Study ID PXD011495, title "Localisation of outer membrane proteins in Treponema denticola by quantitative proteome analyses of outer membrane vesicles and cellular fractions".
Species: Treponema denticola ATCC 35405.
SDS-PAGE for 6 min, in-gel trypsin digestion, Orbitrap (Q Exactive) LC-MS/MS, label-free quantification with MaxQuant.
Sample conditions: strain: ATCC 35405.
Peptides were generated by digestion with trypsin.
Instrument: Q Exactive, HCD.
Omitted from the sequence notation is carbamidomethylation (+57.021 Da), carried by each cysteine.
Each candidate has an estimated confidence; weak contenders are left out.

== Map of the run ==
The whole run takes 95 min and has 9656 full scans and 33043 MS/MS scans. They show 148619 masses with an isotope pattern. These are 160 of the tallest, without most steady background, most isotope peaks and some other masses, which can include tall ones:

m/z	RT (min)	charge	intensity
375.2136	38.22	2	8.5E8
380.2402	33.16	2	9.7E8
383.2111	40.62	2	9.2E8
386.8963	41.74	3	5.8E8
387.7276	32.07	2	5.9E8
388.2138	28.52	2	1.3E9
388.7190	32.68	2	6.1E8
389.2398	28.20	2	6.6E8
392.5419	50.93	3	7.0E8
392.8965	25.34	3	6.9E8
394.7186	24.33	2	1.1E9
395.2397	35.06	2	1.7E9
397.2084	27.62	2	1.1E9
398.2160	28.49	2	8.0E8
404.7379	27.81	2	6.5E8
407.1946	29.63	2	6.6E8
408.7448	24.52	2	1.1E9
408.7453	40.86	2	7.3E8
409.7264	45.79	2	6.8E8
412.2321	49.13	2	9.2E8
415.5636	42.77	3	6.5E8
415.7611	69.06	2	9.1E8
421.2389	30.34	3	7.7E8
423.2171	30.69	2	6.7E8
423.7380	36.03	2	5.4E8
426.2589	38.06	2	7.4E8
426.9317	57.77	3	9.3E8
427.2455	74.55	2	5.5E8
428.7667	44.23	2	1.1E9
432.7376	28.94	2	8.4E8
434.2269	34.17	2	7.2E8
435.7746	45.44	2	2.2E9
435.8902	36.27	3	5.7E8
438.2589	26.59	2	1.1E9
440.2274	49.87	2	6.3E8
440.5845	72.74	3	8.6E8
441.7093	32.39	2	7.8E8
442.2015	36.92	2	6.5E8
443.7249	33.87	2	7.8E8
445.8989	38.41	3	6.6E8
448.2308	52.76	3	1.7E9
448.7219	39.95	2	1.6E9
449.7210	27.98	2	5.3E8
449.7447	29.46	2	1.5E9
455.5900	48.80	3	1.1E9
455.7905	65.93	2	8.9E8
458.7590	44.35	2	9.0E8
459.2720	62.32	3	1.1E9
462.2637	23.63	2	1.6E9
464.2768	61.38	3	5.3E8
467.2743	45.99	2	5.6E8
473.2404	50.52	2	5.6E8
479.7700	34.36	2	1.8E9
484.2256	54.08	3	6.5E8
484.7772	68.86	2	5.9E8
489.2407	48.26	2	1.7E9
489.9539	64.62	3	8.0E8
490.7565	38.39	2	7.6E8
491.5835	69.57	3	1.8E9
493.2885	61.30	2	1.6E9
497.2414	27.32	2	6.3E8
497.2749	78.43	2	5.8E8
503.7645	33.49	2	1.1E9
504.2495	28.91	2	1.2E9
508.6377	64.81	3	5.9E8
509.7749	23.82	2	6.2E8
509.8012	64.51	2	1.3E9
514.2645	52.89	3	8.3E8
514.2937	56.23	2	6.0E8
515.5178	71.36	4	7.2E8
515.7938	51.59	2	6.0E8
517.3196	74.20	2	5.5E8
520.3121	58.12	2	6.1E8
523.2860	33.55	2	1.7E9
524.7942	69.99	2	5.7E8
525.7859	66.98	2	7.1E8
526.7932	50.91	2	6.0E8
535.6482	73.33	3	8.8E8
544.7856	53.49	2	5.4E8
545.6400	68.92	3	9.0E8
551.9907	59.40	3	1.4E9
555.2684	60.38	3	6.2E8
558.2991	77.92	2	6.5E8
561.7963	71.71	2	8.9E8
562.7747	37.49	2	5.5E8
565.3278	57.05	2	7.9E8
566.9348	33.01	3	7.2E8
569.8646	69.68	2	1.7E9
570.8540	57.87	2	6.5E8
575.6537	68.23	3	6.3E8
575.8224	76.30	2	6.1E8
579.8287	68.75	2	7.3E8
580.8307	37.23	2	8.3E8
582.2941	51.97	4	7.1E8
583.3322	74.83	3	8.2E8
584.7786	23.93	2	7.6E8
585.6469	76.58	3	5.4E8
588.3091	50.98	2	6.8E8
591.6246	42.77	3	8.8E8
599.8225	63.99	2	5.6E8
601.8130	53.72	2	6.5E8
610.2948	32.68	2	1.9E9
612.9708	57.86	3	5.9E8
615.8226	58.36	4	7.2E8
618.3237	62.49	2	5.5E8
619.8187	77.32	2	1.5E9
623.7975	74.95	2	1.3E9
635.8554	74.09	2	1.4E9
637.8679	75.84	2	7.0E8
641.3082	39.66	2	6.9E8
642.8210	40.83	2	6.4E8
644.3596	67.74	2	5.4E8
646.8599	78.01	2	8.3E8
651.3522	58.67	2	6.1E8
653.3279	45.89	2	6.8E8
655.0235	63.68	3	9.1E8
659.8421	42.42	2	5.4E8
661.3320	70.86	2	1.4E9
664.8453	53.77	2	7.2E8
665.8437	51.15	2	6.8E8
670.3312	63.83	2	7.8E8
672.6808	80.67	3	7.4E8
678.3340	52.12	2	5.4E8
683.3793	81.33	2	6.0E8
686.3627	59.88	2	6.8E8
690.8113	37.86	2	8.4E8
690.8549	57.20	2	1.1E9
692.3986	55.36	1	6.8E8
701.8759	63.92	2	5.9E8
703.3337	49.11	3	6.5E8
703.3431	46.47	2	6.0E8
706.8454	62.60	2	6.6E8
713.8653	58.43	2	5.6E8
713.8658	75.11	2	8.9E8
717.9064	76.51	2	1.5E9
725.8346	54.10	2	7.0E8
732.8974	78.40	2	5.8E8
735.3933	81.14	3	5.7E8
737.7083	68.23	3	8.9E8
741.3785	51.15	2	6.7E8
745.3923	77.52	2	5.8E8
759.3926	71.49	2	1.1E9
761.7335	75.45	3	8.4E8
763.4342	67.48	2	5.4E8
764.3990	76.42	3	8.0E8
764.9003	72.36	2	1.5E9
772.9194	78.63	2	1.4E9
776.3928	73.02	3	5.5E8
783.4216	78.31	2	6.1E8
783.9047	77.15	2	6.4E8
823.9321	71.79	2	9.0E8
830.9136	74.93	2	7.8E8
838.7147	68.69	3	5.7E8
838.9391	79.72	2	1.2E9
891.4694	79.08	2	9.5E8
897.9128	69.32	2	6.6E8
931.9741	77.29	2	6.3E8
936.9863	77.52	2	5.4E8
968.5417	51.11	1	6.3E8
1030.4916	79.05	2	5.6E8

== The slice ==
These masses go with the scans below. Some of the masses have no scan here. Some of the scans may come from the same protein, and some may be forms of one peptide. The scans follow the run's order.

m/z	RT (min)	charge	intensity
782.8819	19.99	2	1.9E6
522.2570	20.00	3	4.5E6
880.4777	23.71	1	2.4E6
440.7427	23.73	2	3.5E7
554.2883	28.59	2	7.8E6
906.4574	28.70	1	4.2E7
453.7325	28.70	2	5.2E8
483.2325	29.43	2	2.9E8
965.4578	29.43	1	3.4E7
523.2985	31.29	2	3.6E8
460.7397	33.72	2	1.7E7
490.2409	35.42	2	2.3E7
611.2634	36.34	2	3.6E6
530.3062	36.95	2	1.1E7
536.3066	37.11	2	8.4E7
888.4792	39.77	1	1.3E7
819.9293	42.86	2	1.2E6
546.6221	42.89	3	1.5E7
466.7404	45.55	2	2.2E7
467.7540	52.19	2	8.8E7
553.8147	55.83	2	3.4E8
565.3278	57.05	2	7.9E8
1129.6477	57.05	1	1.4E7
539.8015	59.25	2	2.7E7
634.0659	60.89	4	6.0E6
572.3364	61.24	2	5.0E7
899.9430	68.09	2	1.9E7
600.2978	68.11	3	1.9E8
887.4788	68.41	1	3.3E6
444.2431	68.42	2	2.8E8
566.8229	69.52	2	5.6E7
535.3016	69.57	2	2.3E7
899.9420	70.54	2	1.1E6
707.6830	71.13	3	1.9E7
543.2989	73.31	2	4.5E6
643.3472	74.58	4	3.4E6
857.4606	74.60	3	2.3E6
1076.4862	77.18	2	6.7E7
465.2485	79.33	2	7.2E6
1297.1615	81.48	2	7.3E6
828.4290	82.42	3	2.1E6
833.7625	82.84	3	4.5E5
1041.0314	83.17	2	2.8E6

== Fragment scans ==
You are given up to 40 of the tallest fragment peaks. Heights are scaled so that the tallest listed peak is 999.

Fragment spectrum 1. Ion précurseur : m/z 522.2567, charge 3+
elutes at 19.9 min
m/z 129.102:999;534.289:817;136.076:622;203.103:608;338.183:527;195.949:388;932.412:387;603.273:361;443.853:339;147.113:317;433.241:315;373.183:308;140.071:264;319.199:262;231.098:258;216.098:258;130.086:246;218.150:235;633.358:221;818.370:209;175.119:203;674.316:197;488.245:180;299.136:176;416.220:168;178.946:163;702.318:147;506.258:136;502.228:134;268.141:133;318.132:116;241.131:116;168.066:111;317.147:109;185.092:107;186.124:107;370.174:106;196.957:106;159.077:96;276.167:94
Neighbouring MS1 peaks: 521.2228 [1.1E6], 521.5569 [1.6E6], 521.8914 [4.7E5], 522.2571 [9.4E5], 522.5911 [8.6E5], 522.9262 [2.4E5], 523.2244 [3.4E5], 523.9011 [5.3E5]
Candidate sequences:
1. TETRDASGNVTNTAK (0.99)
From: Outer membrane protein beta-barrel domain-containing protein (TDE_2508, Q73JV3)
Explained peaks:
147.113  y1
218.150  y2
319.199  y3
433.241  y4
534.289  y5
633.358  y6
231.098  b2
488.245  b4
603.273  b5
674.316  b6
818.370  b8
932.412  b9
129.102  y1-H2O
130.086  y1-NH3
203.103  a2
159.077  AS internal
216.098  TN internal
299.136  TNT-H2O internal
317.147  TNT internal
373.183  TRD internal
502.228  ETRD internal

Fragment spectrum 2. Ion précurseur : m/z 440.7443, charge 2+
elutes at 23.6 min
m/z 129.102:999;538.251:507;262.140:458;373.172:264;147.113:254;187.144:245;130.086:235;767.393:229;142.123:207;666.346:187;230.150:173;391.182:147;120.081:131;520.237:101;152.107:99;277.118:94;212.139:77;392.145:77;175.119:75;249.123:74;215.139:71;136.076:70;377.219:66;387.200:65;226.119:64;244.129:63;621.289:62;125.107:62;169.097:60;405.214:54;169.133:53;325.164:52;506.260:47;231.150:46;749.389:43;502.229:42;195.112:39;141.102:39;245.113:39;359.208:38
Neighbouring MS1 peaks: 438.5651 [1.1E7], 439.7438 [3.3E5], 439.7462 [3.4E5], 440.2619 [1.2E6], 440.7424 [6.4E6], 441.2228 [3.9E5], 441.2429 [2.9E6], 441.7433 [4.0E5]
Candidate sequences:
1. LTKFEDK (0.99)
From: Outer membrane protein beta-barrel domain-containing protein (TDE_2508, Q73JV3)
Explained peaks:
147.113  y1
262.140  y2
391.182  y3
538.251  y4
666.346  y5
767.393  y6
215.139  b2
129.102  y1-H2O
130.086  y1-NH3
244.129  y2-H2O
245.113  y2-NH3
373.172  y3-H2O
520.237  y4-H2O
325.164  y5-NH3(2+)
749.389  y6-H2O
187.144  a2
212.139  TK-H2O internal
230.150  TK internal
249.123  FE-CO internal
277.118  FE internal
359.208  TKF-H2O internal
377.219  TKF internal
387.200  KFE-H2O internal
392.145  FED internal
405.214  KFE internal
506.260  TKFE internal
120.081  immonium F

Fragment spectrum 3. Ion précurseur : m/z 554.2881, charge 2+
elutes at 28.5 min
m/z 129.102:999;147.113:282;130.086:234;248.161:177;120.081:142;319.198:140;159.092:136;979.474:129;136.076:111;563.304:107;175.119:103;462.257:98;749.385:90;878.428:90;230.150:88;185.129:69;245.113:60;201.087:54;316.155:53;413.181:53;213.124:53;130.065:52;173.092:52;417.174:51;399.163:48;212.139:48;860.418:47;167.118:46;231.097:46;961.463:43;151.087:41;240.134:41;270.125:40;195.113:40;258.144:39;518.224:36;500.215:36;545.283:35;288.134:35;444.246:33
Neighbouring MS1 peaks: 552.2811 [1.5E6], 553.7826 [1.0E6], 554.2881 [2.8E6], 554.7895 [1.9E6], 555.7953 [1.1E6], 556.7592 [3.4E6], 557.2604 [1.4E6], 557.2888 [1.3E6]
Candidate sequences:
1. KTEWTE[+14.0157]ATK (0.90)
From: Outer membrane protein beta-barrel domain-containing protein (TDE_2508, Q73JV3)
Explained peaks:
147.113  y1
248.161  y2
319.198  y3
462.257  y4
563.304  y5
749.385  y6
878.428  y7
979.474  y8
230.150  b2
860.418  b7
961.463  b8
129.102  y1-H2O
130.086  y1-NH3
444.246  y4-H2O
212.139  b2-H2O
213.124  b2-NH3
173.092  AT internal
231.097  TE internal
245.113  TE[+14.0157] internal
270.125  WT-H2O internal
288.134  WT internal
417.174  TEW internal
518.224  TEWT internal
159.092  immonium W

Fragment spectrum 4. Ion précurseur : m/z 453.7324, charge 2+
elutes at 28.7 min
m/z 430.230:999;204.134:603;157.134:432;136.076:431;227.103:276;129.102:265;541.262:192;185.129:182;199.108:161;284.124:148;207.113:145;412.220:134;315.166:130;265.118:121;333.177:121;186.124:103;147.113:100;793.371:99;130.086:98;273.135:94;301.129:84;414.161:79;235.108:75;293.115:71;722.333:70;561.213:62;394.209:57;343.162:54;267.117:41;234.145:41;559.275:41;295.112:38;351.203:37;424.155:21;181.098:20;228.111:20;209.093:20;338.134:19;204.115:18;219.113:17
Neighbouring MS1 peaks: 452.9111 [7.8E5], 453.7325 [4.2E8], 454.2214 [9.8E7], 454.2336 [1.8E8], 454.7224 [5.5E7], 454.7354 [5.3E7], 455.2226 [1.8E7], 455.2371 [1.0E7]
Candidate sequences:
1. IAYEPEGK (0.99)
From: Outer membrane protein beta-barrel domain-containing protein (TDE_2508, Q73JV3)
Explained peaks:
147.113  y1
204.134  y2
333.177  y3
430.230  y4
559.275  y5
722.333  y6
793.371  y7
185.129  b2
129.102  y1-H2O
130.086  y1-NH3
186.124  y2-H2O
315.166  y3-H2O
412.220  y4-H2O
541.262  y5-H2O
157.134  a2
199.108  EP-CO internal
207.113  AY-CO internal
209.093  EP-H2O internal
227.103  EP internal
235.108  AY internal
265.118  YE-CO internal
284.124  PEG internal
293.115  YE internal
136.076  immonium Y

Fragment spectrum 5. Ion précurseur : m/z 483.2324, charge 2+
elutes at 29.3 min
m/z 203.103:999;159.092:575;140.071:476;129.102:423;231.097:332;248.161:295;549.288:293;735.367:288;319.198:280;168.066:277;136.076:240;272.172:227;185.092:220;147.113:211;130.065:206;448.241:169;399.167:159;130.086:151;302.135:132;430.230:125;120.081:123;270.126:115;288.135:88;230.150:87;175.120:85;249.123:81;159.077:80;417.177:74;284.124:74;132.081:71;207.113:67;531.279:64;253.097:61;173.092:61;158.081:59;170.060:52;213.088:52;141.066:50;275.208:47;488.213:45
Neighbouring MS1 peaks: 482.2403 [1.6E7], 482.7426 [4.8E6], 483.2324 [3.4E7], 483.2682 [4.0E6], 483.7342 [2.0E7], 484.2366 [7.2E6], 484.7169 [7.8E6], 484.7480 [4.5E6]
Against scan 3, this peptide measures about 142.11 Da lighter. Recurring here: that scan's y1, y2 and y3.
Candidate sequences:
1. TEWTEATK (0.99)
From: Outer membrane protein beta-barrel domain-containing protein (TDE_2508, Q73JV3)
Explained peaks:
147.113  y1
248.161  y2
319.198  y3
448.241  y4
549.288  y5
735.367  y6
231.097  b2
417.177  b3
129.102  y1-H2O
130.086  y1-NH3
230.150  y2-H2O
430.230  y4-H2O
531.279  y5-H2O
213.088  b2-H2O
399.167  b3-H2O
203.103  a2
173.092  AT internal
270.126  WT-H2O internal
284.124  TEA-H2O internal
288.135  WT internal
302.135  TEA internal
488.213  WTEA internal
159.092  immonium W

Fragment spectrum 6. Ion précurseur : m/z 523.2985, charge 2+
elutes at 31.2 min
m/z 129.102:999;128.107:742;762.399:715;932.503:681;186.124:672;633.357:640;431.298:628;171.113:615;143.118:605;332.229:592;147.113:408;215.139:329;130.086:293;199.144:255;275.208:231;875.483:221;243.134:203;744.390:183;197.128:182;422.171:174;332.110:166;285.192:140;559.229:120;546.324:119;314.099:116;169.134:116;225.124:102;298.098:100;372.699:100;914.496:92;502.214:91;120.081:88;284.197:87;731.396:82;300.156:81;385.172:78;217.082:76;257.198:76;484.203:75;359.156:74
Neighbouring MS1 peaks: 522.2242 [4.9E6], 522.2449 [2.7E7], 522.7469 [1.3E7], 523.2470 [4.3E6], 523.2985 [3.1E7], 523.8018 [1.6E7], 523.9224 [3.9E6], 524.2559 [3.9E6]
Candidate sequences:
1. LGLESDVGKK (0.99)
From: Outer membrane protein beta-barrel domain-containing protein (TDE_2508, Q73JV3)
Explained peaks:
147.113  y1
275.208  y2
332.229  y3
431.298  y4
546.324  y5
633.357  y6
762.399  y7
875.483  y8
932.503  y9
171.113  b2
284.197  b3
129.102  y1-H2O
130.086  y1-NH3
257.198  y2-H2O
744.390  y7-H2O
372.699  y7-H2O(2+)
914.496  y9-H2O
143.118  a2
186.124  GK internal
215.139  LE-CO internal
217.082  ES internal
225.124  LE-H2O internal
243.134  LE internal
285.192  VGK internal
300.156  GLE internal
314.099  ESD-H2O internal
332.110  ESD internal
359.156  SDVG internal

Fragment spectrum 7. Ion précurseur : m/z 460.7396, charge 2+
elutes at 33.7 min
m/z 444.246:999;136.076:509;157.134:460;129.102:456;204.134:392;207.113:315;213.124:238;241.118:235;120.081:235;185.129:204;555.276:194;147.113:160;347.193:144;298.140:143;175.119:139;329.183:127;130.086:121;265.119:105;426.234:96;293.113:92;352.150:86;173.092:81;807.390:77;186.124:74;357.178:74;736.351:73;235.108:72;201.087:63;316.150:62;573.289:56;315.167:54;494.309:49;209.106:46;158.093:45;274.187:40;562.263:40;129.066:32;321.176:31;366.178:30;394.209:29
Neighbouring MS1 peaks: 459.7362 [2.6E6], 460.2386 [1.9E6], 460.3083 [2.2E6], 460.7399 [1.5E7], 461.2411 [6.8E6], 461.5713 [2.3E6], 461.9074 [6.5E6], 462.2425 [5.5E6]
Relative to scan 4, the neutral mass is about 14.01 Da heavier. The peaks in common include that scan's b2, y1 and y2. Shifted by that mass: scan 4's y3 to 347.193, y4 to 444.246, y5 to 573.289, y6 to 736.351, y7 to 807.390.
Candidate sequences:
1. IAYEPE[+14.0157]GK (0.90)
From: Outer membrane protein beta-barrel domain-containing protein (TDE_2508, Q73JV3)
Explained peaks:
147.113  y1
204.134  y2
347.193  y3
444.246  y4
573.289  y5
736.351  y6
807.390  y7
185.129  b2
129.102  y1-H2O
130.086  y1-NH3
186.124  y2-H2O
329.183  y3-H2O
426.234  y4-H2O
555.276  y5-H2O
157.134  a2
173.092  E[+14.0157]G-CO internal
201.087  E[+14.0157]G internal
207.113  AY-CO internal
213.124  PE[+14.0157]-CO internal
235.108  AY internal
241.118  PE[+14.0157] internal
265.119  YE-CO internal
293.113  YE internal
298.140  PE[+14.0157]G internal
136.076  immonium Y

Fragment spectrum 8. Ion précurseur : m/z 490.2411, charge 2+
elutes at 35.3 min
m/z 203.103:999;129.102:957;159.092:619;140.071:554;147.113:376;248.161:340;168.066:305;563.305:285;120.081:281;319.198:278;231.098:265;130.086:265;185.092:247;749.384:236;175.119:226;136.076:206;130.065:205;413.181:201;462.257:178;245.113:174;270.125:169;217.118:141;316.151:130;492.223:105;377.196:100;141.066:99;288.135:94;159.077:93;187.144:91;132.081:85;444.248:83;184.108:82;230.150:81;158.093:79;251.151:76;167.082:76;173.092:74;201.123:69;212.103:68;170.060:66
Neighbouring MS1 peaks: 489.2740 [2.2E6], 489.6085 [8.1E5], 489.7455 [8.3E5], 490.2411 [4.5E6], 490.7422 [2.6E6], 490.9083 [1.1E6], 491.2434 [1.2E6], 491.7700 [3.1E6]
Against scan 5, this peptide measures about 14.02 Da heavier. Recurring here: scan 5's b2, y1, y2 and y3. Shifted by that mass: scan 5's y4 to 462.257, y5 to 563.305, y6 to 749.384.
Candidate sequences:
1. TEWTE[+14.0157]ATK (0.90)
From: Outer membrane protein beta-barrel domain-containing protein (TDE_2508, Q73JV3)
Explained peaks:
147.113  y1
248.161  y2
319.198  y3
462.257  y4
563.305  y5
749.384  y6
231.098  b2
129.102  y1-H2O
130.086  y1-NH3
230.150  y2-H2O
444.248  y4-H2O
203.103  a2
173.092  AT internal
217.118  TE[+14.0157]-CO internal
245.113  TE[+14.0157] internal
270.125  WT-H2O internal
288.135  WT internal
316.151  TE[+14.0157]A internal
159.092  immonium W

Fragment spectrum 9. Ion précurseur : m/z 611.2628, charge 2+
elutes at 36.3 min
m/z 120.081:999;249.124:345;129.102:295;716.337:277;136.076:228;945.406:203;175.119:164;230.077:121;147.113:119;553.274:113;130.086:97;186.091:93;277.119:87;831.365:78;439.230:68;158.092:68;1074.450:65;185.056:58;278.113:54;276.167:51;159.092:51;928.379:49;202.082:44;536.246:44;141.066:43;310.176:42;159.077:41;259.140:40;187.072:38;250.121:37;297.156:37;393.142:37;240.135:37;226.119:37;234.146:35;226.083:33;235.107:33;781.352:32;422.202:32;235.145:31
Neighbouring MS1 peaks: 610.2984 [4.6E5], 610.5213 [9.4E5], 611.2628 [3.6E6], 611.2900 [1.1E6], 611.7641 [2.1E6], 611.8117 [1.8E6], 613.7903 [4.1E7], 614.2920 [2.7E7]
Candidate sequences:
1. FENDYNYTR (0.99)
From: Outer membrane protein beta-barrel domain-containing protein (TDE_2508, Q73JV3)
Explained peaks:
175.119  y1
276.167  y2
439.230  y3
553.274  y4
716.337  y5
831.365  y6
945.406  y7
1074.450  y8
277.119  b2
158.092  y1-NH3
259.140  y2-NH3
422.202  y3-NH3
536.246  y4-NH3
928.379  y7-NH3
249.124  a2
202.082  ND-CO internal
230.077  ND internal
250.121  YN-CO internal
278.113  YN internal
393.142  NDY internal
120.081  immonium F
136.076  immonium Y

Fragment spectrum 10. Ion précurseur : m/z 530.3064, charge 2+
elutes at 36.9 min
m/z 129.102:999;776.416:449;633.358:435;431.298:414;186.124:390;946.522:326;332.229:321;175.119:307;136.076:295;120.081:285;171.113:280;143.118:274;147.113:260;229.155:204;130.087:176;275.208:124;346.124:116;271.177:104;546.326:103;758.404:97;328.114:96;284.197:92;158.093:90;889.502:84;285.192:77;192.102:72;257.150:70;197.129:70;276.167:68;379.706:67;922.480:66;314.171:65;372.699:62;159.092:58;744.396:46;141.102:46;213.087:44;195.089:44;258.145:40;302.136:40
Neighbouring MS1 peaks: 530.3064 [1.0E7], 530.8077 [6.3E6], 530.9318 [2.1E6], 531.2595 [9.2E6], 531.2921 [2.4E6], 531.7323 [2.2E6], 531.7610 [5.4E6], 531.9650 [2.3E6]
Against scan 6, this peptide measures about 14.02 Da heavier. The peaks in common include that scan's b2, b3, y1, y2, y3, y4, y5 and y6. Shifted by that mass: scan 6's y7 to 776.416, y8 to 889.502, y9 to 946.522.
Candidate sequences:
1. LGLE[+14.0157]SDVGKK (0.90)
From: Outer membrane protein beta-barrel domain-containing protein (TDE_2508, Q73JV3)
Explained peaks:
147.113  y1
275.208  y2
332.229  y3
431.298  y4
546.326  y5
633.358  y6
776.416  y7
889.502  y8
946.522  y9
171.113  b2
284.197  b3
129.102  y1-H2O
130.087  y1-NH3
758.404  y7-H2O
379.706  y7-H2O(2+)
143.118  a2
186.124  GK internal
229.155  LE[+14.0157]-CO internal
257.150  LE[+14.0157] internal
285.192  VGK internal
302.136  SDV internal
314.171  GLE[+14.0157] internal
328.114  E[+14.0157]SD-H2O internal
346.124  E[+14.0157]SD internal

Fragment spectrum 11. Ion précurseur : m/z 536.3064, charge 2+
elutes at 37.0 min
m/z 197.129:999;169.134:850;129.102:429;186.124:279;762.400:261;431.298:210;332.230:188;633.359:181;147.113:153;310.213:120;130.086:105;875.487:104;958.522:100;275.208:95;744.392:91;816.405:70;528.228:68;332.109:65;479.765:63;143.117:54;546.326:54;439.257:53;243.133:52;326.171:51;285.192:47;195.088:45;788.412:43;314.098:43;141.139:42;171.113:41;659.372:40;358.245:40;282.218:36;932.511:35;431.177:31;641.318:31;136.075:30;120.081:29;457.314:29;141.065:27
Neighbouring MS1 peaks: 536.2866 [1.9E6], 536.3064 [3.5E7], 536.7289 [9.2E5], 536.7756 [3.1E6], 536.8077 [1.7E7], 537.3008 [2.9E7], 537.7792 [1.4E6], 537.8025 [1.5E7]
Candidate sequences:
1. [+26.0157]-LGLESDVGKK (0.45)
From: Outer membrane protein beta-barrel domain-containing protein (TDE_2508, Q73JV3), if the peptide is right
Explained peaks:
147.113  y1
275.208  y2
332.230  y3
431.298  y4
546.326  y5
633.359  y6
762.400  y7
875.487  y8
932.511  y9
197.129  b2
310.213  b3
439.257  b4
641.318  b6
129.102  y1-H2O
130.086  y1-NH3
744.392  y7-H2O
169.134  a2
282.218  a3
143.117  GL-CO internal
171.113  GL internal
186.124  GK internal
243.133  LE internal
285.192  VGK internal
314.098  ESD-H2O internal
332.109  ESD internal
431.177  ESDV internal

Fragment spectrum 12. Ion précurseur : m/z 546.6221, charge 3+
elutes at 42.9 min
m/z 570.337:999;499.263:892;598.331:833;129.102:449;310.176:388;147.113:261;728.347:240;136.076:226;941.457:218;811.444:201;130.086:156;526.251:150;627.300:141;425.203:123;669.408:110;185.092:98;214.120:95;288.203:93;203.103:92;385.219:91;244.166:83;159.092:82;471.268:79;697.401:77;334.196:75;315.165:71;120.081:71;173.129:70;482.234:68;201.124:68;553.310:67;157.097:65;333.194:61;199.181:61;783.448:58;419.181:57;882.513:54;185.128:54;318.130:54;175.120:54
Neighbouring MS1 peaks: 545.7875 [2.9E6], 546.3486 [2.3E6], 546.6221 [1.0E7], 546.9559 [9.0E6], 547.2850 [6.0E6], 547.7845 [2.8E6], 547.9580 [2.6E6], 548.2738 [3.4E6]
Candidate sequences:
1. REVNVVGGVTTTDYK (0.99)
From: Outer membrane protein beta-barrel domain-containing protein (TDE_2508, Q73JV3)
Explained peaks:
147.113  y1
310.176  y2
425.203  y3
526.251  y4
627.300  y5
728.347  y6
941.457  y9
385.219  b3
499.263  b4
598.331  b5
697.401  b6
811.444  b8
129.102  y1-H2O
130.086  y1-NH3
482.234  b4-NH3
471.268  a4
570.337  a5
669.408  a6
783.448  a8
157.097  VG internal
173.129  VT-CO internal
185.092  TT-H2O internal
201.124  VT internal
203.103  TT internal
214.120  VN internal
315.165  GGVT internal
318.130  TTD internal
419.181  TTTD internal
136.076  immonium Y

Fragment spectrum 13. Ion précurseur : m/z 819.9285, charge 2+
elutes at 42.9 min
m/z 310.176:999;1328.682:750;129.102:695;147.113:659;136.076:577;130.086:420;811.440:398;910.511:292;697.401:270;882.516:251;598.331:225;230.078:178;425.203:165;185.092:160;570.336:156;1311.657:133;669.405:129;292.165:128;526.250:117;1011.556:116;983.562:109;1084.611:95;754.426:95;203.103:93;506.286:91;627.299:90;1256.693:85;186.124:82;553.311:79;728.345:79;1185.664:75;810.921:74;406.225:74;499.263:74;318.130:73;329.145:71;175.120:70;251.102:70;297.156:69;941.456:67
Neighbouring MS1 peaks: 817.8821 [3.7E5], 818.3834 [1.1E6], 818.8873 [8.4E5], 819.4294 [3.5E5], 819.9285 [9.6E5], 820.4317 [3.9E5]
Candidate sequences:
1. REVNVVGGVTTTDYK as its M+1 isotope (0.99)
From: Outer membrane protein beta-barrel domain-containing protein (TDE_2508, Q73JV3)
Explained peaks:
147.113  y1
310.176  y2
425.203  y3
526.250  y4
627.299  y5
728.345  y6
941.456  y9
499.263  b4
598.331  b5
697.401  b6
754.426  b7
811.440  b8
406.225  b8(2+)
910.511  b9
1011.556  b10
506.286  b10(2+)
1328.682  b13
129.102  y1-H2O
130.086  y1-NH3
292.165  y2-H2O
1311.657  b13-NH3
570.336  a5
669.405  a6
882.516  a9
983.562  a10
810.921  prec-NH3(2+)
185.092  TT-H2O internal
203.103  TT internal
318.130  TTD internal
136.076  immonium Y

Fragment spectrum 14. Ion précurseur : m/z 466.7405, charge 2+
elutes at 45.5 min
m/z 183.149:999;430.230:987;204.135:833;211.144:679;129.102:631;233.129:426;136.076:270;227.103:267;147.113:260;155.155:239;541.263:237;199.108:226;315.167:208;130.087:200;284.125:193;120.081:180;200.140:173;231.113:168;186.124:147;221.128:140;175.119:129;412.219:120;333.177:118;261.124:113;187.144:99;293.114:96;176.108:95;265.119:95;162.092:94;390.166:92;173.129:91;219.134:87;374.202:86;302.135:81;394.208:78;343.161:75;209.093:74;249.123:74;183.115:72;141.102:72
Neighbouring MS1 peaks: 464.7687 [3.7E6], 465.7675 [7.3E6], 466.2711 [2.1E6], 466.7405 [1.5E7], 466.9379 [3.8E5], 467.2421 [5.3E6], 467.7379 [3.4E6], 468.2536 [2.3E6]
Against scan 4, this peptide measures about 26.02 Da heavier. Recurring here: scan 4's y1, y2, y3 and y4. Moved by the same mass: scan 4's b2 to 211.144.
Candidate sequences:
1. [+26.0157]-IAYEPEGK (0.90)
From: Outer membrane protein beta-barrel domain-containing protein (TDE_2508, Q73JV3)
Explained peaks:
147.113  y1
204.135  y2
333.177  y3
430.230  y4
211.144  b2
129.102  y1-H2O
130.087  y1-NH3
186.124  y2-H2O
315.167  y3-H2O
412.219  y4-H2O
541.263  y5-H2O
183.149  a2
199.108  EP-CO internal
209.093  EP-H2O internal
227.103  EP internal
265.119  YE-CO internal
284.125  PEG internal
293.114  YE internal
390.166  YEP internal
136.076  immonium Y

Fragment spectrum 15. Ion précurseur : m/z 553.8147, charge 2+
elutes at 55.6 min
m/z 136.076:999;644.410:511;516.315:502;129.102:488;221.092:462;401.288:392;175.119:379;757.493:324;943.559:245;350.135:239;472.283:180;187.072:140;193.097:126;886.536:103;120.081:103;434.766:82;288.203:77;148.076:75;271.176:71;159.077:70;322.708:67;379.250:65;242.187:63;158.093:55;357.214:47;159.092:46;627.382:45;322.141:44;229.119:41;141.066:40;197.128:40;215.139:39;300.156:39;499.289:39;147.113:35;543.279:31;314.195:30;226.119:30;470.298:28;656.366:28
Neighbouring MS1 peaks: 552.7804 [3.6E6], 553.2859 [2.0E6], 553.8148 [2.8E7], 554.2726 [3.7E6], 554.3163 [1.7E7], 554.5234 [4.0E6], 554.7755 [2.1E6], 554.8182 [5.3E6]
Candidate sequences:
1. YGELKDILR (0.99)
From: Outer membrane protein beta-barrel domain-containing protein (TDE_2508, Q73JV3)
Explained peaks:
175.119  y1
288.203  y2
401.288  y3
516.315  y4
644.410  y5
322.708  y5(2+)
757.493  y6
379.250  y6(2+)
886.536  y7
943.559  y8
472.283  y8(2+)
221.092  b2
350.135  b3
158.093  y1-NH3
271.176  y2-NH3
499.289  y4-NH3
627.382  y5-NH3
314.195  y5-NH3(2+)
434.766  y7-H2O(2+)
193.097  a2
322.141  a3
159.077  GE-CO internal
187.072  GE internal
229.119  DI internal
242.187  LK internal
300.156  GEL internal
357.214  LKD internal
470.298  LKDI internal
136.076  immonium Y

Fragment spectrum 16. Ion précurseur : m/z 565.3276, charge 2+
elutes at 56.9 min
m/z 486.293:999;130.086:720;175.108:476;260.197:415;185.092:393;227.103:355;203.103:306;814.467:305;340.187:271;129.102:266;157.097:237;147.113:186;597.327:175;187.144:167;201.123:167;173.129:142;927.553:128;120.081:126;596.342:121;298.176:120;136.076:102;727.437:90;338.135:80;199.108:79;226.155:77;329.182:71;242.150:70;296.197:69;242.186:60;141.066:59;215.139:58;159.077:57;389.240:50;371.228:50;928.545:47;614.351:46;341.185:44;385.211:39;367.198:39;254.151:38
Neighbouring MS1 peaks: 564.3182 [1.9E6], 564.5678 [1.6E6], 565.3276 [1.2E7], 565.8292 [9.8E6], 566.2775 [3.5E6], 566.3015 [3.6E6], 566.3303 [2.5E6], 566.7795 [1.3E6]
Candidate sequences:
1. TTLSLQPELK (0.99)
From: Outer membrane protein beta-barrel domain-containing protein (TDE_2508, Q73JV3)
Explained peaks:
147.113  y1
260.197  y2
389.240  y3
486.293  y4
614.351  y5
727.437  y6
814.467  y7
927.553  y8
203.103  b2
129.102  y1-H2O
130.086  y1-NH3
242.186  y2-H2O
371.228  y3-H2O
596.342  y5-H2O
597.327  y5-NH3
185.092  b2-H2O
298.176  b3-H2O
385.211  b4-H2O
175.108  a2
173.129  LS-CO internal
187.144  TL-CO internal
199.108  PE-CO internal
201.123  LS internal
215.139  TL internal
227.103  PE internal
242.150  LQ internal
329.182  SLQ internal
340.187  PEL internal

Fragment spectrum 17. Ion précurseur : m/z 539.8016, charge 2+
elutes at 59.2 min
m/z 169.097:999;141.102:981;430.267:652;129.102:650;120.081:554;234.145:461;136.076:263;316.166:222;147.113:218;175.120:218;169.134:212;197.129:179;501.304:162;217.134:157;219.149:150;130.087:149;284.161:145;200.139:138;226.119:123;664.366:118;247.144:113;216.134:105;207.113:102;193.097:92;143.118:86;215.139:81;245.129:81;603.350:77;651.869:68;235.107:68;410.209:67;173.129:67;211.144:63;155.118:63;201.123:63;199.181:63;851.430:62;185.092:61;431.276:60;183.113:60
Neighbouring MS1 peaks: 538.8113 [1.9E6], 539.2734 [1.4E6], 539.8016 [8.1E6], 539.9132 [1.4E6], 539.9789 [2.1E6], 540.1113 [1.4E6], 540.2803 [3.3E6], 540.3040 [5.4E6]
Candidate sequences:
1. [+26.0157]-AAFVYAPVSK (0.85)
From: Outer membrane protein beta-barrel domain-containing protein (TDE_2508, Q73JV3)
Explained peaks:
147.113  y1
234.145  y2
430.267  y4
501.304  y5
664.366  y6
169.097  b2
316.166  b3
129.102  y1-H2O
130.087  y1-NH3
216.134  y2-H2O
141.102  a2
169.134  PV-CO internal
197.129  PV internal
207.113  YA-CO internal
219.149  FV-CO internal
235.107  YA internal
247.144  FV internal
284.161  PVS internal
410.209  FVY internal
120.081  immonium F
136.076  immonium Y

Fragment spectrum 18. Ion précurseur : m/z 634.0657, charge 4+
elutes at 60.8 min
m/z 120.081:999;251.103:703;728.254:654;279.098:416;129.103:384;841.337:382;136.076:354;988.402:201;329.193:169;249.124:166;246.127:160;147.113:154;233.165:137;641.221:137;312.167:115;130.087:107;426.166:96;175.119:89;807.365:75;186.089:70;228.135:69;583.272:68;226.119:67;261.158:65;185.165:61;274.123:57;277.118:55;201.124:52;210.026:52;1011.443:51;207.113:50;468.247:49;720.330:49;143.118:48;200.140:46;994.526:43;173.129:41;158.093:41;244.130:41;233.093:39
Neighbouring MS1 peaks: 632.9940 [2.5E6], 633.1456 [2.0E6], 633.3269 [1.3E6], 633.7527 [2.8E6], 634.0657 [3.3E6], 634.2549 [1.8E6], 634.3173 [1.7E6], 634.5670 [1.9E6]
Candidate sequences:
1. FEDKSKYNLVINAGFSHDFSSK (0.90)
From: Outer membrane protein beta-barrel domain-containing protein (TDE_2508, Q73JV3)
Explained peaks:
147.113  y1
468.247  y4
583.272  y5
720.330  y6
807.365  y7
1011.443  y9
277.118  b2
129.103  y1-H2O
130.087  y1-NH3
249.124  a2
120.081  immonium F
136.076  immonium Y

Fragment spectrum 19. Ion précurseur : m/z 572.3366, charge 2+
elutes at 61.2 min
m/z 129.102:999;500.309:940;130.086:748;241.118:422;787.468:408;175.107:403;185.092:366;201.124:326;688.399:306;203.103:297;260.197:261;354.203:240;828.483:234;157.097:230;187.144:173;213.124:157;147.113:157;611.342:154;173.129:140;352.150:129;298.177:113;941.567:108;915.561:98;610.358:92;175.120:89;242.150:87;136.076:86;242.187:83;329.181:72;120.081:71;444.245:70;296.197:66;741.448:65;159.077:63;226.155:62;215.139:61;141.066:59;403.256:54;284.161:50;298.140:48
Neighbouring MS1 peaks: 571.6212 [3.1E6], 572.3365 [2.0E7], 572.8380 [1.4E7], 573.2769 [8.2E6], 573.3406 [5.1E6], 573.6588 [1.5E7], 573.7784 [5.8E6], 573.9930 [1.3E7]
Against scan 16, this peptide measures about 14.02 Da heavier. Shared peaks include scan 16's b2, y1 and y2. Moved by the same mass: scan 16's y3 to 403.256, y4 to 500.309, y6 to 741.448, y7 to 828.483, y8 to 941.567.
Candidate sequences:
1. TTLSLQPE[+14.0157]LK (0.90)
From: Outer membrane protein beta-barrel domain-containing protein (TDE_2508, Q73JV3)
Explained peaks:
147.113  y1
260.197  y2
403.256  y3
500.309  y4
741.448  y6
828.483  y7
941.567  y8
203.103  b2
129.102  y1-H2O
130.086  y1-NH3
242.187  y2-H2O
610.358  y5-H2O
611.342  y5-NH3
185.092  b2-H2O
298.177  b3-H2O
175.107  a2
173.129  LS-CO internal
187.144  TL-CO internal
201.124  LS internal
213.124  PE[+14.0157]-CO internal
215.139  TL internal
241.118  PE[+14.0157] internal
242.150  LQ internal
329.181  SLQ internal
354.203  PE[+14.0157]L internal

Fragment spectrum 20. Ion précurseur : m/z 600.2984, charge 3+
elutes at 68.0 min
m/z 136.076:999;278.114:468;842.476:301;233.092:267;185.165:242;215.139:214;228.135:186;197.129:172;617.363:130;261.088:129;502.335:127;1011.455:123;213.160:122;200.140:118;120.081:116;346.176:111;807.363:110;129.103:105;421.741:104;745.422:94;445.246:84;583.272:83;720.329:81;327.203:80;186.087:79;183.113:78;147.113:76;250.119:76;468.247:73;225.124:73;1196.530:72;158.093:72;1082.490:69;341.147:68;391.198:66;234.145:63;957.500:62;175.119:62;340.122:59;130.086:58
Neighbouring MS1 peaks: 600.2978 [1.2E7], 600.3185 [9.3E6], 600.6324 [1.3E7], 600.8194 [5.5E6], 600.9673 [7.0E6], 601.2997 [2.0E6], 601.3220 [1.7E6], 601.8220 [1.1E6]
Against scan 18, the neutral mass is about 734.36 Da lighter. Shared peaks include scan 18's y1, y4, y5, y6, y7 and y9.
Candidate sequences:
1. YNLVINAGFSHDFSSK (0.99)
From: Outer membrane protein beta-barrel domain-containing protein (TDE_2508, Q73JV3)
Explained peaks:
147.113  y1
234.145  y2
468.247  y4
583.272  y5
720.329  y6
807.363  y7
1011.455  y9
1082.490  y10
1196.530  y11
278.114  b2
391.198  b3
129.103  y1-H2O
130.086  y1-NH3
261.088  b2-NH3
250.119  a2
158.093  NA-CO internal
185.165  LV-CO internal
186.087  NA internal
200.140  NL-CO internal
213.160  LV internal
228.135  NL internal
327.203  NLV internal
120.081  immonium F
136.076  immonium Y

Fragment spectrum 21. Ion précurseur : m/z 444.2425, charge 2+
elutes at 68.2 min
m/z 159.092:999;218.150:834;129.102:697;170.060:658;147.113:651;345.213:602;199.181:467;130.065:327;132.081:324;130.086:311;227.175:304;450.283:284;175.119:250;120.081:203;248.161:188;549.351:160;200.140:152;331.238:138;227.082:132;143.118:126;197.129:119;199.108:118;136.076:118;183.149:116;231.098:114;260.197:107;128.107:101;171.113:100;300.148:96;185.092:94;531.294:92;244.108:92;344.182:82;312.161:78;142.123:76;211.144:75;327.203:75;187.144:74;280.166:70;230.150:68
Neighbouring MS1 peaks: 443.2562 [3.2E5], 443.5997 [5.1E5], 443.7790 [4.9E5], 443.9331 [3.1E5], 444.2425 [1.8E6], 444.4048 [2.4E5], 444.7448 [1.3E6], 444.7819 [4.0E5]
Candidate sequences:
1. WGIWPTK (0.90)
From: Outer membrane protein beta-barrel domain-containing protein (TDE_2508, Q73JV3)
Explained peaks:
147.113  y1
248.161  y2
345.213  y3
531.294  y4
244.108  b2
129.102  y1-H2O
130.086  y1-NH3
230.150  y2-H2O
327.203  y3-H2O
159.092  immonium W

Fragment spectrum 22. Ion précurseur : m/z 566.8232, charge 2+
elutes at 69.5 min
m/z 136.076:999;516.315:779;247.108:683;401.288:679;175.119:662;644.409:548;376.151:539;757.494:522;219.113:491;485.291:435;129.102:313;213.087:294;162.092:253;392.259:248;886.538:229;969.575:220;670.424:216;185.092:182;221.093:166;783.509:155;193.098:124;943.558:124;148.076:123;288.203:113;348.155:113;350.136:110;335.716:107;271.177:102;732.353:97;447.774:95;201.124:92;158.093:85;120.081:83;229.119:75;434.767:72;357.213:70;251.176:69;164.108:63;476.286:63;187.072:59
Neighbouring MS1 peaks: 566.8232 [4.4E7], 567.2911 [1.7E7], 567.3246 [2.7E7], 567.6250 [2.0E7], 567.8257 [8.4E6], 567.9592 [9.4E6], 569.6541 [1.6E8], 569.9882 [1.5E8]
Candidate sequences: unidentified

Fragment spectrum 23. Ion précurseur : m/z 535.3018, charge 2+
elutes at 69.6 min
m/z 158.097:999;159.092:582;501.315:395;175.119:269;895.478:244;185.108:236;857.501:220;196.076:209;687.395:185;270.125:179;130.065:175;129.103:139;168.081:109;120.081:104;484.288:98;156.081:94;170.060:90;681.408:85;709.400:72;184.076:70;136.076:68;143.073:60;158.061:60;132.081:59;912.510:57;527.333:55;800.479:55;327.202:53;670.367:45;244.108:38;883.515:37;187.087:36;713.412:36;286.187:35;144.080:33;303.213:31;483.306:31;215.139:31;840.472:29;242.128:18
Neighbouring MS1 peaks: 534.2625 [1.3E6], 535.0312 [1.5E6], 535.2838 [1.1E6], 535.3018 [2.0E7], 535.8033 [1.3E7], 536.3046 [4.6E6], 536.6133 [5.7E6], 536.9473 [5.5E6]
Candidate sequences:
1. [+26.0157]-WGIWPTKR (0.85)
From: Outer membrane protein beta-barrel domain-containing protein (TDE_2508, Q73JV3)
Explained peaks:
175.119  y1
303.213  y2
501.315  y4
687.395  y5
800.479  y6
857.501  y7
270.125  b2
895.478  b7
286.187  y2-NH3
483.306  y4-H2O
484.288  y4-NH3
670.367  y5-NH3
840.472  y7-NH3
185.108  a1
242.128  a2
327.202  PTK internal
159.092  immonium W

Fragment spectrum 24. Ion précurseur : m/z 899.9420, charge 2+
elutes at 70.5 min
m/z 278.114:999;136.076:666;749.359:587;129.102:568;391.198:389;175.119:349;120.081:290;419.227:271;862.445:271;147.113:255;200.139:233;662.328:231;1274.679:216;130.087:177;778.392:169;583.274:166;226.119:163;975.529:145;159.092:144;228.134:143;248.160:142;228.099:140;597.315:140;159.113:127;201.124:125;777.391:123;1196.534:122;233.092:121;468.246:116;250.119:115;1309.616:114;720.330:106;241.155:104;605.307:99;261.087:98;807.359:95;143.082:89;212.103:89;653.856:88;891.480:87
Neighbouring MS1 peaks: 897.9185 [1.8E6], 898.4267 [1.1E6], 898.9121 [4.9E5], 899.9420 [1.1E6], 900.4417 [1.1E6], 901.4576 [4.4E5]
The same neutral mass as scan 20, at another charge, but 3 min later. Shared peaks include scan 20's b2, b3, y1, y4, y5, y6, y7 and y11.
Candidate sequences:
1. YNLVINAGFSHDFSSK (0.99)
From: Outer membrane protein beta-barrel domain-containing protein (TDE_2508, Q73JV3)
Explained peaks:
147.113  y1
468.246  y4
583.274  y5
720.330  y6
807.359  y7
1196.534  y11
1309.616  y12
278.114  b2
391.198  b3
129.102  y1-H2O
130.087  y1-NH3
261.087  b2-NH3
250.119  a2
200.139  NL-CO internal
228.134  NL internal
120.081  immonium F
136.076  immonium Y

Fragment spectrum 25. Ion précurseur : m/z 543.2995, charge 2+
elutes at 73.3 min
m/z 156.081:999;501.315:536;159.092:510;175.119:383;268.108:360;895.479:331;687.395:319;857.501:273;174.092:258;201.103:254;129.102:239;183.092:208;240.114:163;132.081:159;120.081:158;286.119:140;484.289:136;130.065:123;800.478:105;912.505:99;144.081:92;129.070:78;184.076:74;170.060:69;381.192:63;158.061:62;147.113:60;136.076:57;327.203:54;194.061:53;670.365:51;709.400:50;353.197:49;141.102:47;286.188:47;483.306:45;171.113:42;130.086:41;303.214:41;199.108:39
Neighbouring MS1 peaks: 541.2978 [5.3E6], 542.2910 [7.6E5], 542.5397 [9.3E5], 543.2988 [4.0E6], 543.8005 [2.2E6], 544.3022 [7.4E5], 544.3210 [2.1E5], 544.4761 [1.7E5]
Compared with scan 23, the neutral mass is about 16.00 Da heavier. The peaks in common include that scan's y1, y2, y4, y5, y6 and y7. Shifted by that mass: scan 23's b2 to 286.119.
Candidate sequences:
1. [+42.0106]-WGIWPTKR (0.90)
From: Outer membrane protein beta-barrel domain-containing protein (TDE_2508, Q73JV3)
Explained peaks:
175.119  y1
303.214  y2
501.315  y4
687.395  y5
800.478  y6
857.501  y7
286.119  b2
286.188  y2-NH3
483.306  y4-H2O
484.289  y4-NH3
670.365  y5-NH3
268.108  b2-H2O
381.192  b3-H2O
201.103  a1
171.113  GI internal
199.108  PT internal
327.203  PTK internal
159.092  immonium W

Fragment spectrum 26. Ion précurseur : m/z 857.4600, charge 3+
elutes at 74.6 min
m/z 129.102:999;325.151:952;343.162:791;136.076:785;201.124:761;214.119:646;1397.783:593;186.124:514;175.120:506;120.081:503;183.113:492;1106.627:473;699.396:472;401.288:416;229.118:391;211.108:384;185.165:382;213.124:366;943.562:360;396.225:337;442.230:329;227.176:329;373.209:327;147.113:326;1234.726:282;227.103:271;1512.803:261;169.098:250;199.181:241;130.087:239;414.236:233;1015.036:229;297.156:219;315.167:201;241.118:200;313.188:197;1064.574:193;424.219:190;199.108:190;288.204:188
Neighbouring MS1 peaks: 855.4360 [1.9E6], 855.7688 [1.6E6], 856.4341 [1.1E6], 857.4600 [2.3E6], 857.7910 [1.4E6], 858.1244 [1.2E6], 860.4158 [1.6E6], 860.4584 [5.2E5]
Candidate sequences:
1. EVNVVGGVTTTDYKYGELKDILR as its M+1 isotope (0.99)
From: Outer membrane protein beta-barrel domain-containing protein (TDE_2508, Q73JV3)
Explained peaks:
175.120  y1
288.204  y2
401.288  y3
943.562  y8
1106.627  y9
1234.726  y10
1397.783  y11
699.396  y11(2+)
1512.803  y12
1015.036  y18(2+)
1064.574  y19(2+)
229.118  b2
343.162  b3
442.230  b4
211.108  b2-H2O
325.151  b3-H2O
424.219  b4-H2O
201.124  a2
315.167  a3
414.236  a4
186.124  VN-CO internal
199.181  IL-CO internal
214.119  VN internal
227.176  IL internal
313.188  VNV internal
136.076  immonium Y

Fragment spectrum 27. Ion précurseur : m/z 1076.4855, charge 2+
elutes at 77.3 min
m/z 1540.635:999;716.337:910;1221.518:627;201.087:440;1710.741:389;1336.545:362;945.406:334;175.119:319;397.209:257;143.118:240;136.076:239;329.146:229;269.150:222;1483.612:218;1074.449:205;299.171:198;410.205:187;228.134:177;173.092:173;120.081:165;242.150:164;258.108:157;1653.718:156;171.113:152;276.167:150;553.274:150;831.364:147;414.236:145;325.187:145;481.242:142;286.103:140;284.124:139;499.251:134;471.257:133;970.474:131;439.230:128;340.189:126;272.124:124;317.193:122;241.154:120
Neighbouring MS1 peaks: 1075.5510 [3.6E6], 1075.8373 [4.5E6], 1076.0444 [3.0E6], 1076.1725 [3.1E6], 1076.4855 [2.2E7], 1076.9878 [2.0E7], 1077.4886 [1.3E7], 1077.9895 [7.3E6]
Compared with scan 9, this peptide measures about 930.45 Da heavier. The peaks in common include scan 9's y1, y2, y3, y4, y5, y6, y7 and y8.
Candidate sequences:
1. AEAGLGIGFDFENDYNYTR (0.99)
From: Outer membrane protein beta-barrel domain-containing protein (TDE_2508, Q73JV3)
Explained peaks:
175.119  y1
276.167  y2
439.230  y3
553.274  y4
716.337  y5
831.364  y6
945.406  y7
1074.449  y8
1221.518  y9
1336.545  y10
1483.612  y11
1540.635  y12
1653.718  y13
1710.741  y14
201.087  b2
272.124  b3
329.146  b4
499.251  b6
481.242  b6-H2O
173.092  a2
471.257  a6
143.118  GL-CO internal
171.113  GL internal
228.134  GLG internal
242.150  AGL internal
258.108  EAG internal
299.171  AGLG internal
120.081  immonium F
136.076  immonium Y

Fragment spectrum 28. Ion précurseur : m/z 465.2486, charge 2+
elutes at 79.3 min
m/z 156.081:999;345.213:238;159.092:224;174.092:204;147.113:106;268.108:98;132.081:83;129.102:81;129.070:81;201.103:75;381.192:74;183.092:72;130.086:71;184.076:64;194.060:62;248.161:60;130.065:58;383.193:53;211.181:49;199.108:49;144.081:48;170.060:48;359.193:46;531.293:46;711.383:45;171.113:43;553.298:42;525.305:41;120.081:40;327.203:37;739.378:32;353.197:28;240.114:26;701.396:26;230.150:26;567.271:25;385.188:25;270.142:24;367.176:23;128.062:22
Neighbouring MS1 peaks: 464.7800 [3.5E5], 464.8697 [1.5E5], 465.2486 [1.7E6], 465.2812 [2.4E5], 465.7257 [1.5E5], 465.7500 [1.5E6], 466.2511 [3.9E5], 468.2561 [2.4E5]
Compared with scan 21, this peptide measures about 42.01 Da heavier. The peaks in common include scan 21's y1, y2, y3 and y4.
Candidate sequences:
1. [+42.0106]-WGIWPTK (0.90)
From: Outer membrane protein beta-barrel domain-containing protein (TDE_2508, Q73JV3)
Explained peaks:
147.113  y1
248.161  y2
345.213  y3
531.293  y4
701.396  y6
129.102  y1-H2O
130.086  y1-NH3
230.150  y2-H2O
327.203  y3-H2O
268.108  b2-H2O
381.192  b3-H2O
567.271  b4-H2O
201.103  a1
367.176  WPT-H2O internal
385.188  WPT internal
159.092  immonium W

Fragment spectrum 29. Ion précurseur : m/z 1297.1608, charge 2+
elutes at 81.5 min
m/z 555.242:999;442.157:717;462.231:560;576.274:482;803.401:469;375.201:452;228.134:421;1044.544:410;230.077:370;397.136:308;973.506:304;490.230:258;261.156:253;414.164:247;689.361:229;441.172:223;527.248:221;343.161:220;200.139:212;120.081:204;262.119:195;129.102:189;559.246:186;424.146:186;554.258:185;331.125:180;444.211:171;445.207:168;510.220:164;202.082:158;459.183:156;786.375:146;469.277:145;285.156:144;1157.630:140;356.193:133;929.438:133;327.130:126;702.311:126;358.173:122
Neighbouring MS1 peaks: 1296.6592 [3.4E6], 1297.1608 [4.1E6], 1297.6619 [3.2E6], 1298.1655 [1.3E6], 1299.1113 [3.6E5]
Candidate sequences:
1. QTDNLFNLDFNLIAGINLNSNNK as its M+1 isotope (0.90)
From: Outer membrane protein beta-barrel domain-containing protein (TDE_2508, Q73JV3)
Explained peaks:
261.156  y2
375.201  y3
462.231  y4
576.274  y5
689.361  y6
803.401  y7
973.506  y9
1044.544  y10
1157.630  y11
459.183  b4
129.102  y1-H2O
358.173  y3-NH3
445.207  y4-NH3
559.246  y5-NH3
786.375  y7-NH3
327.130  b3-H2O
441.172  b4-H2O
442.157  b4-NH3
554.258  b5-H2O
555.242  b5-NH3
702.311  b6-NH3
929.438  b8-NH3
200.139  NL-CO internal
202.082  NS internal
228.134  NL internal
230.077  DN internal
262.119  FN internal
285.156  GIN internal
331.125  TDN internal
343.161  DNL internal
356.193  AGIN internal
444.211  TDNL internal
490.230  DNLF internal
120.081  immonium F

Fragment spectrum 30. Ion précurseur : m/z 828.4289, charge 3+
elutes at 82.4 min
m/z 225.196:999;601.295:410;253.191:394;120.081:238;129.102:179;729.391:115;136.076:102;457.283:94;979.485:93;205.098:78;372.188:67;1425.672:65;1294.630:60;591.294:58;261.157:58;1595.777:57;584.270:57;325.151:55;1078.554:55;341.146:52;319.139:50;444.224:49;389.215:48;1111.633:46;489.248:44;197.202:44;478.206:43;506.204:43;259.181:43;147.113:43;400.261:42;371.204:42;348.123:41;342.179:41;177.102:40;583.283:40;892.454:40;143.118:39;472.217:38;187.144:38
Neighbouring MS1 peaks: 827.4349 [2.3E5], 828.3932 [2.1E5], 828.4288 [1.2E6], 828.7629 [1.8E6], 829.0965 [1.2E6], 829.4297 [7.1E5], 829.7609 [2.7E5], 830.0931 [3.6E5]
Candidate sequences:
1. [+26.0157]-LLFGFGNIGIMTDVSYKPDQNK (0.85)
From: Outer membrane protein beta-barrel domain-containing protein (TDE_2508, Q73JV3)
Explained peaks:
147.113  y1
261.157  y2
389.215  y3
601.295  y5
729.391  y6
892.454  y7
979.485  y8
1078.554  y9
1294.630  y11
1425.672  y12
1595.777  y14
253.191  b2
400.261  b3
457.283  b4
129.102  y1-H2O
371.204  y3-H2O
372.188  y3-NH3
583.283  y5-H2O
584.270  y5-NH3
225.196  a2
177.102  FG-CO internal
205.098  FG internal
319.139  FGN internal
341.146  PDQ internal
342.179  GNIG internal
348.123  MTD internal
120.081  immonium F
136.076  immonium Y

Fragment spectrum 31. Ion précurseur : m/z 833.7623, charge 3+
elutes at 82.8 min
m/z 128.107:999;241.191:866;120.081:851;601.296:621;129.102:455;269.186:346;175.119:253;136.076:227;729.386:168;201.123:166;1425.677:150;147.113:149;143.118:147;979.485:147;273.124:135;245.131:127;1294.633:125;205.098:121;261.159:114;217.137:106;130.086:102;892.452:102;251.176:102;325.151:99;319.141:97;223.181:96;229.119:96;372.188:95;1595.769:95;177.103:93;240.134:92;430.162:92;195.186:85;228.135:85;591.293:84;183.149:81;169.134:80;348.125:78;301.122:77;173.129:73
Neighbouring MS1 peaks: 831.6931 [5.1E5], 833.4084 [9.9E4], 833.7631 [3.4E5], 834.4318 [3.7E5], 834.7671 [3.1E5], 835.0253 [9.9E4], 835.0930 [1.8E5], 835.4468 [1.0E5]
Candidate sequences:
1. [+42.0106]-LLFGFGNIGIMTDVSYKPDQNK (0.40)
From: Outer membrane protein beta-barrel domain-containing protein (TDE_2508, Q73JV3), if the peptide is right
Explained peaks:
147.113  y1
261.159  y2
601.296  y5
729.386  y6
892.452  y7
979.485  y8
1294.633  y11
1425.677  y12
1595.769  y14
269.186  b2
129.102  y1-H2O
130.086  y1-NH3
372.188  y3-NH3
251.176  b2-H2O
128.107  a1
241.191  a2
177.103  FG-CO internal
205.098  FG internal
217.137  IM-CO internal
228.135  NI internal
245.131  IM internal
319.141  FGN internal
348.125  MTD internal
120.081  immonium F
136.076  immonium Y

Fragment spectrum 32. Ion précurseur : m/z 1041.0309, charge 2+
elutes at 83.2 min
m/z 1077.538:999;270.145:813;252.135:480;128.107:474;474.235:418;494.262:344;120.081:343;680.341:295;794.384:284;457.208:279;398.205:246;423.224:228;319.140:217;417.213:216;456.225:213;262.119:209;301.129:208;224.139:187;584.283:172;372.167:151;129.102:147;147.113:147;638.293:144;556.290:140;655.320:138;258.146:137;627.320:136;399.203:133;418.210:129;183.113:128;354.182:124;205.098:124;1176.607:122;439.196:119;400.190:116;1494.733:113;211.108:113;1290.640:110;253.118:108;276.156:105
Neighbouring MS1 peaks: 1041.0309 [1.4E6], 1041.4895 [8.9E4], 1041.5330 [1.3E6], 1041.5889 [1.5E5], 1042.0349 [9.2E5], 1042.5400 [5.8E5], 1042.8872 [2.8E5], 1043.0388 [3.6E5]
Candidate sequences:
1. [+42.0106]-LNFGLGFNVPSVNWAFEK (0.70)
From: Outer membrane protein beta-barrel domain-containing protein (TDE_2508, Q73JV3), if the peptide is right
Explained peaks:
147.113  y1
276.156  y2
423.224  y3
494.262  y4
680.341  y5
794.384  y6
1077.538  y9
1176.607  y10
1290.640  y11
1494.733  y13
270.145  b2
417.213  b3
474.235  b4
129.102  y1-H2O
258.146  y2-H2O
252.135  b2-H2O
253.118  b2-NH3
399.203  b3-H2O
400.190  b3-NH3
456.225  b4-H2O
457.208  b4-NH3
627.320  b6-NH3
128.107  a1
205.098  FG internal
262.119  NF internal
301.129  NW internal
319.140  NFG internal
372.167  NWA internal
398.205  NVPS internal
418.210  GFNV internal
584.283  PSVNW internal
655.320  PSVNWA internal
120.081  immonium F

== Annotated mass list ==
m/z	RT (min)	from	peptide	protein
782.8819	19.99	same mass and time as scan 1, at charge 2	TETRDASGNVTNTAK	Outer membrane protein beta-barrel domain-containing protein (Q73JV3)
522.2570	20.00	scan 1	TETRDASGNVTNTAK	Outer membrane protein beta-barrel domain-containing protein (Q73JV3)
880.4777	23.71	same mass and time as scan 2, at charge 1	LTKFEDK	Outer membrane protein beta-barrel domain-containing protein (Q73JV3)
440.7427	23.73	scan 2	LTKFEDK	Outer membrane protein beta-barrel domain-containing protein (Q73JV3)
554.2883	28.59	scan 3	KTEWTE[+14.0157]ATK	Outer membrane protein beta-barrel domain-containing protein (Q73JV3)
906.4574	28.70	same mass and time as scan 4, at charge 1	IAYEPEGK	Outer membrane protein beta-barrel domain-containing protein (Q73JV3)
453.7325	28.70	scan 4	IAYEPEGK	Outer membrane protein beta-barrel domain-containing protein (Q73JV3)
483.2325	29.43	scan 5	TEWTEATK	Outer membrane protein beta-barrel domain-containing protein (Q73JV3)
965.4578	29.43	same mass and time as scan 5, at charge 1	TEWTEATK	Outer membrane protein beta-barrel domain-containing protein (Q73JV3)
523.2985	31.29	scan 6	LGLESDVGKK	Outer membrane protein beta-barrel domain-containing protein (Q73JV3)
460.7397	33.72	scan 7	IAYEPE[+14.0157]GK	Outer membrane protein beta-barrel domain-containing protein (Q73JV3)
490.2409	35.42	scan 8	TEWTE[+14.0157]ATK	Outer membrane protein beta-barrel domain-containing protein (Q73JV3)
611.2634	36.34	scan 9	FENDYNYTR	Outer membrane protein beta-barrel domain-containing protein (Q73JV3)
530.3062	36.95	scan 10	LGLE[+14.0157]SDVGKK	Outer membrane protein beta-barrel domain-containing protein (Q73JV3)
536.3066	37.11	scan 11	[+26.0157]-LGLESDVGKK (only a guess)	Outer membrane protein beta-barrel domain-containing protein (Q73JV3), if the peptide is right
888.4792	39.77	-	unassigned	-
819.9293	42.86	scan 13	REVNVVGGVTTTDYK as its M+1 isotope	Outer membrane protein beta-barrel domain-containing protein (Q73JV3)
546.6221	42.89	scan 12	REVNVVGGVTTTDYK	Outer membrane protein beta-barrel domain-containing protein (Q73JV3)
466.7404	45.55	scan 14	[+26.0157]-IAYEPEGK	Outer membrane protein beta-barrel domain-containing protein (Q73JV3)
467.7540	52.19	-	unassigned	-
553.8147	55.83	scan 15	YGELKDILR	Outer membrane protein beta-barrel domain-containing protein (Q73JV3)
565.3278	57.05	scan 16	TTLSLQPELK	Outer membrane protein beta-barrel domain-containing protein (Q73JV3)
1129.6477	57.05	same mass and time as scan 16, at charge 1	TTLSLQPELK	Outer membrane protein beta-barrel domain-containing protein (Q73JV3)
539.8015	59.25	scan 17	[+26.0157]-AAFVYAPVSK	Outer membrane protein beta-barrel domain-containing protein (Q73JV3)
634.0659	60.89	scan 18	FEDKSKYNLVINAGFSHDFSSK	Outer membrane protein beta-barrel domain-containing protein (Q73JV3)
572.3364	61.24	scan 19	TTLSLQPE[+14.0157]LK	Outer membrane protein beta-barrel domain-containing protein (Q73JV3)
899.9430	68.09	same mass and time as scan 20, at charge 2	YNLVINAGFSHDFSSK	Outer membrane protein beta-barrel domain-containing protein (Q73JV3)
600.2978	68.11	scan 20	YNLVINAGFSHDFSSK	Outer membrane protein beta-barrel domain-containing protein (Q73JV3)
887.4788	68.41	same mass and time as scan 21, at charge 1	WGIWPTK	Outer membrane protein beta-barrel domain-containing protein (Q73JV3)
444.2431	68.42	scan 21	WGIWPTK	Outer membrane protein beta-barrel domain-containing protein (Q73JV3)
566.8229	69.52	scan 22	unassigned	-
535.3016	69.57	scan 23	[+26.0157]-WGIWPTKR	Outer membrane protein beta-barrel domain-containing protein (Q73JV3)
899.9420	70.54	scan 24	YNLVINAGFSHDFSSK	Outer membrane protein beta-barrel domain-containing protein (Q73JV3)
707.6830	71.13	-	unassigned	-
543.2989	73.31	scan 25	[+42.0106]-WGIWPTKR	Outer membrane protein beta-barrel domain-containing protein (Q73JV3)
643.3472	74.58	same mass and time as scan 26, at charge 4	EVNVVGGVTTTDYKYGELKDILR as its M+1 isotope	Outer membrane protein beta-barrel domain-containing protein (Q73JV3)
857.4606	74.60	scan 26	EVNVVGGVTTTDYKYGELKDILR as its M+1 isotope	Outer membrane protein beta-barrel domain-containing protein (Q73JV3)
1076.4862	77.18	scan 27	AEAGLGIGFDFENDYNYTR	Outer membrane protein beta-barrel domain-containing protein (Q73JV3)
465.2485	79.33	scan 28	[+42.0106]-WGIWPTK	Outer membrane protein beta-barrel domain-containing protein (Q73JV3)
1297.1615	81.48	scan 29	QTDNLFNLDFNLIAGINLNSNNK as its M+1 isotope	Outer membrane protein beta-barrel domain-containing protein (Q73JV3)
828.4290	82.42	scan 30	[+26.0157]-LLFGFGNIGIMTDVSYKPDQNK	Outer membrane protein beta-barrel domain-containing protein (Q73JV3)
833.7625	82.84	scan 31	[+42.0106]-LLFGFGNIGIMTDVSYKPDQNK (only a guess)	Outer membrane protein beta-barrel domain-containing protein (Q73JV3), if the peptide is right
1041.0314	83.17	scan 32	[+42.0106]-LNFGLGFNVPSVNWAFEK (uncertain)	Outer membrane protein beta-barrel domain-containing protein (Q73JV3), if the peptide is right

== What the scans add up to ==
- Scans 1, 2, 3, 4, 5, 6, 7, 8, 9, 10, 12, 13, 14, 15, 16, 17, 18, 19, 20, 21, 23, 24, 25, 26, 27, 28, 29 and 30: 19 peptides of Outer membrane protein beta-barrel domain-containing protein (TDE_2508, Q73JV3). These scans cover residues 120-150, 153-175, 183-192, 200-224, 239-269, 276-283, 288-306, 326-345 and 366-380 of its 455 residues. Scans 11, 31 and 32 may belong here too.